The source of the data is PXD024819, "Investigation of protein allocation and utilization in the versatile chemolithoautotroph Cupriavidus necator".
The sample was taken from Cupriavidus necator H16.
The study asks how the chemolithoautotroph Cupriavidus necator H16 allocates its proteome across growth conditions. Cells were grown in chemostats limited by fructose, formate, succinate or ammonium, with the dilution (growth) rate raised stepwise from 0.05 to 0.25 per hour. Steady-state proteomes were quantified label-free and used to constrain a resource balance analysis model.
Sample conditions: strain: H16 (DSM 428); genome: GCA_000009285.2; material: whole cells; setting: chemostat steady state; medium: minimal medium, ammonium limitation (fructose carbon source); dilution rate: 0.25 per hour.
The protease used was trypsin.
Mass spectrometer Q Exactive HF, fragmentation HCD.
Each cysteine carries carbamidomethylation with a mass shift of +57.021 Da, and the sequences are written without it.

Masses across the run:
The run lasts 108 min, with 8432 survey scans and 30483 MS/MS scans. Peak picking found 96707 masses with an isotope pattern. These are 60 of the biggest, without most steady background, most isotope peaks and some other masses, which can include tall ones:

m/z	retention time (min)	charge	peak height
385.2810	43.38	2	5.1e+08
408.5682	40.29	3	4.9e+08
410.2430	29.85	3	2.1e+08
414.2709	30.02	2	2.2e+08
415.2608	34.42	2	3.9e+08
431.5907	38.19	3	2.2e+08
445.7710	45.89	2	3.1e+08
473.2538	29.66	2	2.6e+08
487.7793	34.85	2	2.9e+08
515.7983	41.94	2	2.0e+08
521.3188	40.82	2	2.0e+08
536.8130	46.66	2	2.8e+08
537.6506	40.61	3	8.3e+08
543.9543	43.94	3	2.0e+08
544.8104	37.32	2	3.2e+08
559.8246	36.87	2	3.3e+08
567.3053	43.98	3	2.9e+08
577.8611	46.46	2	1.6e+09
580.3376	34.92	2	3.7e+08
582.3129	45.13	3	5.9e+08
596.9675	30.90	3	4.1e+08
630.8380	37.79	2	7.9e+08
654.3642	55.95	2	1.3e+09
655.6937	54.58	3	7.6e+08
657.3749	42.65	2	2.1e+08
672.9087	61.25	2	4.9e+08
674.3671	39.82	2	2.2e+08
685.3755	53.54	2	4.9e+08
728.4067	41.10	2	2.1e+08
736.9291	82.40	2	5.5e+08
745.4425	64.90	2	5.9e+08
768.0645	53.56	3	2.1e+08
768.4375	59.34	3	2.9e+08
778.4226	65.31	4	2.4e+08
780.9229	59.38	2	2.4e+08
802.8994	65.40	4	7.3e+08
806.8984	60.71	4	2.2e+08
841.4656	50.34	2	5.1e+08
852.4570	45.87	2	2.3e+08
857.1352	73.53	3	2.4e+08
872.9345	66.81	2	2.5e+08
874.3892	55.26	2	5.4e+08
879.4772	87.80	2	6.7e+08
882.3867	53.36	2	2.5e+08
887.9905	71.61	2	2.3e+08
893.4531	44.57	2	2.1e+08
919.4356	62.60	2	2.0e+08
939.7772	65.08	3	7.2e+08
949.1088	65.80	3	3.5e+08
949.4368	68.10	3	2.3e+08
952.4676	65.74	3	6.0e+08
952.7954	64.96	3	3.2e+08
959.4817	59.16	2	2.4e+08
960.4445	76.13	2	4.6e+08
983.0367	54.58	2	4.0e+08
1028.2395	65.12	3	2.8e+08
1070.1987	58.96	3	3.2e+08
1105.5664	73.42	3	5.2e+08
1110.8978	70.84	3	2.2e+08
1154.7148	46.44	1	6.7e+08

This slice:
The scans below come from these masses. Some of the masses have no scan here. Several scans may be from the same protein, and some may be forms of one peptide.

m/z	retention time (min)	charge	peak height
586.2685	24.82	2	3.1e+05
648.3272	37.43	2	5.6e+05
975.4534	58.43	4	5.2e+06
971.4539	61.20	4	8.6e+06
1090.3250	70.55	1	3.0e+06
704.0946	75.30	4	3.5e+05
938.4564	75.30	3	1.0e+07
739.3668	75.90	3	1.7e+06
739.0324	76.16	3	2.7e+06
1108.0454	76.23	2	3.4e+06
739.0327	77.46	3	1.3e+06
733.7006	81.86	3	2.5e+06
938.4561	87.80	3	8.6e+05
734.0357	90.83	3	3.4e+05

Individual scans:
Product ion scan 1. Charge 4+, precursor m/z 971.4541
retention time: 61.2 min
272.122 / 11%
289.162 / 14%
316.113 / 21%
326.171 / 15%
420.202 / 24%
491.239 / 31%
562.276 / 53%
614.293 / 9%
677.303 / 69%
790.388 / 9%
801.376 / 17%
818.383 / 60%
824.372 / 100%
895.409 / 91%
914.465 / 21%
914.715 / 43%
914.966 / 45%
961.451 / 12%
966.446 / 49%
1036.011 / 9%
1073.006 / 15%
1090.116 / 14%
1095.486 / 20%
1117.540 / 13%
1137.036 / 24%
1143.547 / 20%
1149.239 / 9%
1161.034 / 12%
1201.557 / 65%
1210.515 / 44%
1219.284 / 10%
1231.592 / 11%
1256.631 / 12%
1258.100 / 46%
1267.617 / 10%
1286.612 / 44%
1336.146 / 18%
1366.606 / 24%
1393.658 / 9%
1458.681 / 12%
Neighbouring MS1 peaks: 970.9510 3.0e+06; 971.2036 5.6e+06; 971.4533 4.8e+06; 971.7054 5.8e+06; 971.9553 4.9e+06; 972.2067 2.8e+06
Fragment matches: y2 +NR 289.162 | y3 +M 420.202 | y4 +A 491.239 | y5 +A 562.276 | y6 +D 677.303 | y7 +F 824.372 | y8 +A 895.409 | y9 +A 966.446 | y10 +E 1095.486 | y11 +D 1210.515 | y13 +GV 1366.606 | b5 614.293 | b7 +GF 818.383 | b10 +PLD 1143.547 | b11 +L 1256.631 | b18^2+ 1073.006 | b19^2+ +Q 1137.036 | b20^2+ +E 1201.557 | b20^3+ 801.376 | b21^2+ +I 1258.100 | b22^2+ +G 1286.612 | b23^2+ +V 1336.146 | b24^2+ +D 1393.658 | a7 790.388 | internal GVD 272.122 | internal DEA 316.113 | internal PLD 326.171
Proposed peptide: LHDTFGFPLDLTQDVCREQEIGVDEAAFDAAMNR as its M+2 isotope
Reliability: 99%

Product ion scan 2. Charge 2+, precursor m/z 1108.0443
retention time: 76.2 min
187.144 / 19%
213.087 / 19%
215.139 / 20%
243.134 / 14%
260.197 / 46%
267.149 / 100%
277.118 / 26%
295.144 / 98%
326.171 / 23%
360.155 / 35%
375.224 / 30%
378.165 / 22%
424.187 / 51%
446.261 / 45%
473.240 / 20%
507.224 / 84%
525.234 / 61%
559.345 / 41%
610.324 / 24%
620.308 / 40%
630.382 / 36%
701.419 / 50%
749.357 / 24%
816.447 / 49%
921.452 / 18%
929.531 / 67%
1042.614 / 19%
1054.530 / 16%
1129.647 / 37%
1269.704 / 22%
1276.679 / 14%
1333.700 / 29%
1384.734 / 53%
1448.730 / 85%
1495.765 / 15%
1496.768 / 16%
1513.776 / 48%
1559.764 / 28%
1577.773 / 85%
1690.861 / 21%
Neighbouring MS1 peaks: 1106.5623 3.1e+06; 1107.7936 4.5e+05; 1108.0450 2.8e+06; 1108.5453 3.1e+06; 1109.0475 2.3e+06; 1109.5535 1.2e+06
Fragment matches: y2 +LK 260.197 | y3 +D 375.224 | y4 +A 446.261 | y5 +L 559.345 | y6 +A 630.382 | y7 +A 701.419 | y8 +D 816.447 | y9 +L 929.531 | y10 +I 1042.614 | y11 +S 1129.647 | y12 +M(ox) 1276.679 | y13 +G 1333.700 | y14 +N(deam) 1448.730 | y15 +E 1577.773 | y16 +I 1690.861 | b2 +FF 295.144 | b3 +E 424.187 | b4 +T 525.234 | y13-64 1269.704 | y14-64 1384.734 | y15-64 1513.776 | y15-18 1559.764 | b4-18 507.224 | b5-18 620.308 | b6-18 749.357 | a2 267.149 | internal TI-28 187.144 | internal TI 215.139 | internal IE 243.134 | internal FE 277.118 | internal FET-18 360.155 | internal FET 378.165
Proposed peptide: FFETIEN(deam)GM(ox)SILDAALADLK
Reliability: 99%

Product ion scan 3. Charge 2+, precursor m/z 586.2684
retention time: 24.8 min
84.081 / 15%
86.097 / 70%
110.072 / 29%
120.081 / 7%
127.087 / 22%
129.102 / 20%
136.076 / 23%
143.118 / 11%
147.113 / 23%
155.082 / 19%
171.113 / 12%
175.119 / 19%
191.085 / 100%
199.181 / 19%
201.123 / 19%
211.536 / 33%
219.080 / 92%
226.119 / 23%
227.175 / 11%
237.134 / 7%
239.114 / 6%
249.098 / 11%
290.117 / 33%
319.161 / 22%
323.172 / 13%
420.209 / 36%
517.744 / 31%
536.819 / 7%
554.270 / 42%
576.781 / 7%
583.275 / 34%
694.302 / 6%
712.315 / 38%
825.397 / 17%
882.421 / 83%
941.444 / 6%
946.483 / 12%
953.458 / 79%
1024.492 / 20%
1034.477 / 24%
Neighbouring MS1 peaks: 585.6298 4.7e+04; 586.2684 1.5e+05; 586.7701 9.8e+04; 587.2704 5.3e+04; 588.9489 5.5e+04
Fragment matches: y1 +K 147.113 | y3 +GD 319.161 | y4 +T 420.209 | y5 +Y 583.275 | y6 +E 712.315 | y7 +L 825.397 | y8 +G 882.421 | y9 +A 953.458 | y10 +A 1024.492 | b2 +M(ox)A 219.080 | b3 +A 290.117 | y1-18 129.102 | y6-18 694.302 | b2-64 155.082 | b3-64 226.119 | a2 191.085 | parent-64^2+ 554.270 | internal GL-28 143.118 | internal GL 171.113 | imm K-17 84.081 | imm L/I 86.097 | imm Y 136.076
Proposed peptide: M(ox)AAGLEYTGDK
Reliability: 99%

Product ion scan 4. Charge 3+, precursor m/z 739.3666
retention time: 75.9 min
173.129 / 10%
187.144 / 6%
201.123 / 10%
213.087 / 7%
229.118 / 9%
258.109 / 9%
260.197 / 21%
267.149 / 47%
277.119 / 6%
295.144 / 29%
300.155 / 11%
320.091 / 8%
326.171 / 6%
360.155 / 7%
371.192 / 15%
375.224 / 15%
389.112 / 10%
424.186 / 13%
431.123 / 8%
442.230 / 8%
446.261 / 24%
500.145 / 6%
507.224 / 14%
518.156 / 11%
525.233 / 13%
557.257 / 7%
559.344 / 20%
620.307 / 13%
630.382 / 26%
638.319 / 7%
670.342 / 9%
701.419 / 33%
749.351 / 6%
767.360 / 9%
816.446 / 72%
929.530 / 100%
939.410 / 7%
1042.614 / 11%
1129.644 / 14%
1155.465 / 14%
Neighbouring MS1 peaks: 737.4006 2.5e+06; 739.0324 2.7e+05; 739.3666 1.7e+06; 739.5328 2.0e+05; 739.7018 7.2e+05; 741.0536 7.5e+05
Fragment matches: y2 +LK 260.197 | y3 +D 375.224 | y4 +A 446.261 | y5 +L 559.344 | y6 +A 630.382 | y7 +A 701.419 | y8 +D 816.446 | y9 +L 929.530 | y10 +I 1042.614 | y11 +S 1129.644 | b2 +FF 295.144 | b3 +E 424.186 | b4 +T 525.233 | b5 +I 638.319 | b6 +E 767.360 | b8 +N(deam)G 939.410 | b4-18 507.224 | b5-18 620.307 | b6-18 749.351 | b10-18 1155.465 | a2 267.149 | internal SI-28 173.129 | internal SI 201.123 | internal LD 229.118 | internal DAA 258.109 | internal FE 277.119 | internal LDA 300.155 | internal N(deam)GM(ox) 320.091 | internal LDAA 371.192
Proposed peptide: FFETIEN(deam)GM(ox)SILDAALADLK as its M+1 isotope
Reliability: 90%

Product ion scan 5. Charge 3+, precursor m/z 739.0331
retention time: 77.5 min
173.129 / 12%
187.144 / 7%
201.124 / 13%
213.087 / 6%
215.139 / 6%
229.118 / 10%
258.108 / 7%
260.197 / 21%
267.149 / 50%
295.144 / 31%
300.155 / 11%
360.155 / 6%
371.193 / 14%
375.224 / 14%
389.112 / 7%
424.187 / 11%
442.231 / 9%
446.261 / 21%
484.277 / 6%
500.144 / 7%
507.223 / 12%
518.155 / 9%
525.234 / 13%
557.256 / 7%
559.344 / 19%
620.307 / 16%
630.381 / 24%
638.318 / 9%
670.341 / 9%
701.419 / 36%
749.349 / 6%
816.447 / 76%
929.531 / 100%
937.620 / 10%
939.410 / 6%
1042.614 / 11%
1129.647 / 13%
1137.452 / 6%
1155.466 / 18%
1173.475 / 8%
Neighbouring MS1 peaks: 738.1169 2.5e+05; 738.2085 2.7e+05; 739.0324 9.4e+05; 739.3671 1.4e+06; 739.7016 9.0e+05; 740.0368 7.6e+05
Same neutral mass as scan 2, in a different charge state. Recurring here: scan 2's y4, y5, y6, y7, y8, y9, y10 and y11.
Fragment matches: y2 +LK 260.197 | y3 +D 375.224 | y4 +A 446.261 | y5 +L 559.344 | y6 +A 630.381 | y7 +A 701.419 | y8 +D 816.447 | y9 +L 929.531 | y10 +I 1042.614 | y11 +S 1129.647 | b2 +FF 295.144 | b3 +E 424.187 | b4 +T 525.234 | b5 +I 638.318 | b8 +EN(deam)G 939.410 | b10 +M(ox)S 1173.475 | b4-18 507.223 | b5-18 620.307 | b6-18 749.349 | b10-18 1155.466 | a2 267.149 | internal SI-28 173.129 | internal TI-28 187.144 | internal SI 201.124 | internal TI 215.139 | internal LD 229.118 | internal DAA 258.108 | internal LDA 300.155 | internal LDAA 371.193
Proposed peptide: FFETIEN(deam)GM(ox)SILDAALADLK
Reliability: 95%

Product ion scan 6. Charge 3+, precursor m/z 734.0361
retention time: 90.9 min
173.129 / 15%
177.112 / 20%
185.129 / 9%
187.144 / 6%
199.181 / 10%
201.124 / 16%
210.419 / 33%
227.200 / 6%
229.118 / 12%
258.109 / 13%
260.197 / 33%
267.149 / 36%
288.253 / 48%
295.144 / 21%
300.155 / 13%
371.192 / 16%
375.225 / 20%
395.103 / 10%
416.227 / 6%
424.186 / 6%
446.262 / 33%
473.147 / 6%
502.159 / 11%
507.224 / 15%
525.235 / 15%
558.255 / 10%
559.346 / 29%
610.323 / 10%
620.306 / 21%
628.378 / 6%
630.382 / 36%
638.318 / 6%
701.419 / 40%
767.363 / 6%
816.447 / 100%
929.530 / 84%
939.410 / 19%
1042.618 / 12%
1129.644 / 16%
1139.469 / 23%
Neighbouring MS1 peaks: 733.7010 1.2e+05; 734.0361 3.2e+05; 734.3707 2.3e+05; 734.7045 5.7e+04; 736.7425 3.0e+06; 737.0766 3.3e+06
Fragment matches: y2 +LK 260.197 | y3 +D 375.225 | y4 +A 446.262 | y5 +L 559.346 | y6 +A 630.382 | y7 +A 701.419 | y8 +D 816.447 | y9 +L 929.530 | y10 +I 1042.618 | y11 +S 1129.644 | b2 +FF 295.144 | b3 +E 424.186 | b4 +T 525.235 | b5 +I 638.318 | b6 +E 767.363 | b8 +N(deam)G 939.410 | b4-18 507.224 | b5-18 620.306 | b10-18 1139.469 | a2 267.149 | a5 610.323 | internal SI-28 173.129 | internal AL 185.129 | internal SI 201.124 | internal LD 229.118 | internal DAA 258.109 | internal LDA 300.155 | internal LDAA 371.192
Proposed peptide: FFETIEN(deam)GMSILDAALADLK as its M+1 isotope
Reliability: 90%

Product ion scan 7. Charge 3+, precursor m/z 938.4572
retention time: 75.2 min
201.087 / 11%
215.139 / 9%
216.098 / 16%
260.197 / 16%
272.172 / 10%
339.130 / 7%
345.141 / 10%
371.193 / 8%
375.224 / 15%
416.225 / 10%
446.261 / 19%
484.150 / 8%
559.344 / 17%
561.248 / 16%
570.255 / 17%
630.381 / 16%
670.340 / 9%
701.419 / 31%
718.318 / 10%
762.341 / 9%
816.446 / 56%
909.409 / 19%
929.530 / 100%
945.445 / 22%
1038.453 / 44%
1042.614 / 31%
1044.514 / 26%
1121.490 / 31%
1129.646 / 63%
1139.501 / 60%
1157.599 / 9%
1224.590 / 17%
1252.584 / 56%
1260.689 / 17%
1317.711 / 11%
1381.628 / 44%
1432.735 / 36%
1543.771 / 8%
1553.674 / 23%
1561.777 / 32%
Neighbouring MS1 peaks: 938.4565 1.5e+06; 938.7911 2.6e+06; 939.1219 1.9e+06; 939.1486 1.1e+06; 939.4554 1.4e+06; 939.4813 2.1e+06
Relative to scan 5, the neutral mass is about 598.27 Da heavier. The peaks in common include that scan's y4, y5, y6, y7, y8, y9, y10 and y11.
Fragment matches: y2 +LK 260.197 | y3 +D 375.224 | y4 +A 446.261 | y5 +L 559.344 | y6 +A 630.381 | y7 +A 701.419 | y8 +D 816.446 | y9 +L 929.530 | y10 +I 1042.614 | y11 +S 1129.646 | y12 +M 1260.689 | y13 +G 1317.711 | y14 +N(deam) 1432.735 | y15 +E 1561.777 | b2 +AE 201.087 | b6 762.341 | b7 +F 909.409 | b8 +E 1038.453 | b9 +T 1139.501 | b9^2+ 570.255 | b10 +I 1252.584 | b11 +E 1381.628 | b13 +N(deam)G 1553.674 | y15-18 1543.771 | b9-18 1121.490 | b9-18^2+ 561.248 | a10 1224.590 | internal TI 215.139 | internal LDAA 371.193
Proposed peptide: AEEERFFETIEN(deam)GMSILDAALADLK
Reliability: 98%

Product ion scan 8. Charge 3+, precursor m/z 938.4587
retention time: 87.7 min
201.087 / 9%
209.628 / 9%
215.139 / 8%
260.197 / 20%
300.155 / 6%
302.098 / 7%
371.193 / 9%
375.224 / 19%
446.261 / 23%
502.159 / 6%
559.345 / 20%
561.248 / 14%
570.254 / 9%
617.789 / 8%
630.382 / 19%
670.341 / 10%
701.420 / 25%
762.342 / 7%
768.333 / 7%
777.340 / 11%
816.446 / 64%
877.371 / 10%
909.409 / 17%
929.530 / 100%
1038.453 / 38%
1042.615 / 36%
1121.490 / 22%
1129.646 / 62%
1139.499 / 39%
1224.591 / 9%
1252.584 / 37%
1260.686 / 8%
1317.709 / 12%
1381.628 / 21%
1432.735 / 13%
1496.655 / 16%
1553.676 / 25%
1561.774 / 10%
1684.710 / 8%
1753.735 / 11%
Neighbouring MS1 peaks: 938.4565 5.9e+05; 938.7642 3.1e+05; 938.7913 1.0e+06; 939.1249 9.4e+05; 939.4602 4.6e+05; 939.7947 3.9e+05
Same precursor as scan 7, but 12 min later. Shared peaks include that scan's y8, y9, y10, y11, y12, y13, y14 and y15.
Fragment matches: y2 +LK 260.197 | y3 +D 375.224 | y4 +A 446.261 | y5 +L 559.345 | y6 +A 630.382 | y7 +A 701.420 | y8 +D 816.446 | y9 +L 929.530 | y10 +I 1042.615 | y11 +S 1129.646 | y12 +M 1260.686 | y13 +G 1317.709 | y14 +N(deam) 1432.735 | y15 +E 1561.774 | b2 +AE 201.087 | b6 762.342 | b7 +F 909.409 | b8 +E 1038.453 | b9 +T 1139.499 | b9^2+ 570.254 | b10 +I 1252.584 | b11 +E 1381.628 | b12 +N(deam) 1496.655 | b13 +G 1553.676 | b13^2+ 777.340 | b14 +M 1684.710 | b9-18 1121.490 | b9-18^2+ 561.248 | b10-18^2+ 617.789 | b13-18^2+ 768.333 | b15-18 1753.735 | b15-18^2+ 877.371 | a10 1224.591 | internal TI 215.139 | internal LDA 300.155 | internal EN(deam)G 302.098 | internal LDAA 371.193
Proposed peptide: AEEERFFETIEN(deam)GMSILDAALADLK
Reliability: 99%

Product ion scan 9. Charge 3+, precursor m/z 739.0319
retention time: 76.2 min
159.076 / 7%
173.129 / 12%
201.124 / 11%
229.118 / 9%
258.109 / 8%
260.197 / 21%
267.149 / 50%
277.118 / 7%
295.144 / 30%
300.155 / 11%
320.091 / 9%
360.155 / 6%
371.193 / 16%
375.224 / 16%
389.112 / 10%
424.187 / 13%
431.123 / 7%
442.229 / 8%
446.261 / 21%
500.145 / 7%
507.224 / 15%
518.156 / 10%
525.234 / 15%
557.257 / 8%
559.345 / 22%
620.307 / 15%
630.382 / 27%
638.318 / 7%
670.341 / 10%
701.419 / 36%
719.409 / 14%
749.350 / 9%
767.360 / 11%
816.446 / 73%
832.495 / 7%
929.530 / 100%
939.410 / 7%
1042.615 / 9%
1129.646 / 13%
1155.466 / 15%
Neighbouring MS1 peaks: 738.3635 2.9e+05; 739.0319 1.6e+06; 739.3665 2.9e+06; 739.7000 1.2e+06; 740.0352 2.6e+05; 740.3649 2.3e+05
Same neutral mass as scan 2, in a different charge state and at about the same time. Shared peaks include that scan's y4, y5, y6, y7, y8, y9, y10 and y11.
Fragment matches: y2 +LK 260.197 | y3 +D 375.224 | y4 +A 446.261 | y5 +L 559.345 | y6 +A 630.382 | y7 +A 701.419 | y8 +D 816.446 | y9 +L 929.530 | y10 +I 1042.615 | y11 +S 1129.646 | b2 +FF 295.144 | b3 +E 424.187 | b4 +T 525.234 | b5 +I 638.318 | b6 +E 767.360 | b8 +N(deam)G 939.410 | b4-18 507.224 | b5-18 620.307 | b6-18 749.350 | b10-18 1155.466 | a2 267.149 | internal SI-28 173.129 | internal SI 201.124 | internal LD 229.118 | internal DAA 258.109 | internal FE 277.118 | internal LDA 300.155 | internal N(deam)GM(ox) 320.091 | internal LDAA 371.193
Proposed peptide: FFETIEN(deam)GM(ox)SILDAALADLK
Reliability: 95%

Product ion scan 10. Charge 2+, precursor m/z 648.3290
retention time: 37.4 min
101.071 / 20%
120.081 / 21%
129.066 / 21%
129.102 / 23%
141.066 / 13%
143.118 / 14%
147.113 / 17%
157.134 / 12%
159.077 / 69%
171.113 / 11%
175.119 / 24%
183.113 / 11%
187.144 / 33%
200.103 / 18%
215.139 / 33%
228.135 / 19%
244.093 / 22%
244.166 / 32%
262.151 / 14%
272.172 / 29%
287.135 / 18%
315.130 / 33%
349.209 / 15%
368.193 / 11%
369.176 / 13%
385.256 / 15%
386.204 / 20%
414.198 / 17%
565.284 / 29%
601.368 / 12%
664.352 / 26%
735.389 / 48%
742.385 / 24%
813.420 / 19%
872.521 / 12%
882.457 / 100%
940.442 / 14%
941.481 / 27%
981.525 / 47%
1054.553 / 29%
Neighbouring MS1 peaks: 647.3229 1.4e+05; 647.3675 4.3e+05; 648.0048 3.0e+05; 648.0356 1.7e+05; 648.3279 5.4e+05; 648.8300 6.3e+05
Fragment matches: y1 +K 147.113 | y3 +TT 349.209 | y5 +TD 565.284 | y6 +V 664.352 | y7 +A 735.389 | y8 +F 882.457 | y9 +V 981.525 | b2 +AG 129.066 | b3 +N(deam) 244.093 | b4 +A 315.130 | b5 +V 414.198 | y1-18 129.102 | a2 101.071 | a4 287.135 | a5 386.204 | internal AV-28 143.118 | internal AV 171.113 | imm F 120.081
Proposed peptide: AGN(deam)AVFAVTDTTK
Reliability: 98%

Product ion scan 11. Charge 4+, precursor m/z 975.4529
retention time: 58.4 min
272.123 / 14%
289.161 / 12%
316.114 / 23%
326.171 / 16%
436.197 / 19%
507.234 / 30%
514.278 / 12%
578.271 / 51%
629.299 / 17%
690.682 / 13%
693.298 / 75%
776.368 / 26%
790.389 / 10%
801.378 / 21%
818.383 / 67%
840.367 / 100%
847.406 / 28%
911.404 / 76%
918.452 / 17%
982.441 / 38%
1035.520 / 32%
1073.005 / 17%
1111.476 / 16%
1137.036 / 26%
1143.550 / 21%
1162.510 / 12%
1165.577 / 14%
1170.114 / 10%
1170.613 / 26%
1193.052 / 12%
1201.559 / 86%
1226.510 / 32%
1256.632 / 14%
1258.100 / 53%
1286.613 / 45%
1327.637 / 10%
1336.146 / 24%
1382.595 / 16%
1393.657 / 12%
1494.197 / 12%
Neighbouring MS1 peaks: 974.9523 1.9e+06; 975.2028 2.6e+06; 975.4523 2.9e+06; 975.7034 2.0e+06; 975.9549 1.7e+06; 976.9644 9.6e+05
Fragment matches: y2 +NR 289.161 | y3 +M(ox) 436.197 | y4 +A 507.234 | y5 +A 578.271 | y6 +D 693.298 | y7 +F 840.367 | y8 +A 911.404 | y9 +A 982.441 | y10 +E 1111.476 | y11 +D 1226.510 | y13 +GV 1382.595 | b7 818.383 | b10 +PLD 1143.550 | b11 +L 1256.632 | b18^2+ 1073.005 | b19^2+ +Q 1137.036 | b20^2+ +E 1201.559 | b20^3+ 801.378 | b21^2+ +I 1258.100 | b22^2+ +G 1286.613 | b23^2+ +V 1336.146 | b24^2+ +D 1393.657 | y6-64 629.299 | y7-64 776.368 | y8-64 847.406 | y11-64 1162.510 | b20-17^2+ 1193.052 | b23-17^2+ 1327.637 | a7 790.389 | internal GVD 272.123 | internal DEA 316.114 | internal PLD 326.171
Proposed peptide: LHDTFGFPLDLTQDVCREQEIGVDEAAFDAAM(ox)NR as its M+2 isotope
Reliability: 99%

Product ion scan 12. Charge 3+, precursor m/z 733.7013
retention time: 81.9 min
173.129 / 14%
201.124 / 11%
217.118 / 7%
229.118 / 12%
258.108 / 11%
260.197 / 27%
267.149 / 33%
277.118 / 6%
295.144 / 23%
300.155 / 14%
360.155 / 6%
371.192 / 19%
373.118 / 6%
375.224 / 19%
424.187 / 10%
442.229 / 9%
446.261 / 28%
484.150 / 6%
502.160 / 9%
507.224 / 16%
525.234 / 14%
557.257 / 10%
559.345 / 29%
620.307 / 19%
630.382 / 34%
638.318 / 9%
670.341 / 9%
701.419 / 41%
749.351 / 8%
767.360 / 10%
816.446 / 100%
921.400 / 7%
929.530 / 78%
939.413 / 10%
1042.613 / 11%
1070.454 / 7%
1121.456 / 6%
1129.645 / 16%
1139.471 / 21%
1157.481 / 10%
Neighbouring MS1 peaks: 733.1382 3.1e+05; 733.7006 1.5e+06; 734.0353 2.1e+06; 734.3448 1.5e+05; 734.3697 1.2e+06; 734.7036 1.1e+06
Against scan 9, this peptide measures about 15.99 Da lighter. The peaks in common include that scan's y4, y5, y6, y7, y8, y9, y10 and y11.
Fragment matches: y2 +LK 260.197 | y3 +D 375.224 | y4 +A 446.261 | y5 +L 559.345 | y6 +A 630.382 | y7 +A 701.419 | y8 +D 816.446 | y9 +L 929.530 | y10 +I 1042.613 | y11 +S 1129.645 | b2 +FF 295.144 | b3 +E 424.187 | b4 +T 525.234 | b5 +I 638.318 | b6 +E 767.360 | b8 +N(deam)G 939.413 | b9 +M 1070.454 | b10 +S 1157.481 | b4-18 507.224 | b5-18 620.307 | b6-18 749.351 | b8-18 921.400 | b10-18 1139.471 | a2 267.149 | internal SI-28 173.129 | internal SI 201.124 | internal LD 229.118 | internal DAA 258.108 | internal FE 277.118 | internal LDA 300.155 | internal LDAA 371.192
Proposed peptide: FFETIEN(deam)GMSILDAALADLK
Reliability: 95%

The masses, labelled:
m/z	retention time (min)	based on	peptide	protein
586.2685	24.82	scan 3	M(ox)AAGLEYTGDK	alaS
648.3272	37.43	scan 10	AGN(deam)AVFAVTDTTK	alaS
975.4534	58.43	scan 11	LHDTFGFPLDLTQDVCREQEIGVDEAAFDAAM(ox)NR as its M+2 isotope	alaS
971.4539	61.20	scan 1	LHDTFGFPLDLTQDVCREQEIGVDEAAFDAAMNR as its M+2 isotope	alaS
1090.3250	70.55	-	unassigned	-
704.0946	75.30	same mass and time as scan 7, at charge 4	AEEERFFETIEN(deam)GMSILDAALADLK	alaS
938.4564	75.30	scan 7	AEEERFFETIEN(deam)GMSILDAALADLK	alaS
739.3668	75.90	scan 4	FFETIEN(deam)GM(ox)SILDAALADLK as its M+1 isotope	alaS
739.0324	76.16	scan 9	FFETIEN(deam)GM(ox)SILDAALADLK	alaS
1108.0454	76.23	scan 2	FFETIEN(deam)GM(ox)SILDAALADLK	alaS
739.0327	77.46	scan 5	FFETIEN(deam)GM(ox)SILDAALADLK	alaS
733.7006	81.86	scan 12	FFETIEN(deam)GMSILDAALADLK	alaS
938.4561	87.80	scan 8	AEEERFFETIEN(deam)GMSILDAALADLK	alaS
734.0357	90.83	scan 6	FFETIEN(deam)GMSILDAALADLK as its M+1 isotope	alaS

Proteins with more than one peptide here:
- Scans 1, 2, 3, 4, 5, 6, 7, 8, 9, 10, 11 and 12: 5 peptides of Alanine--tRNA ligase (alaS, Q0K823). These scans cover residues 358-382, 397-430, 443-453 and 513-525 of its 874 residues.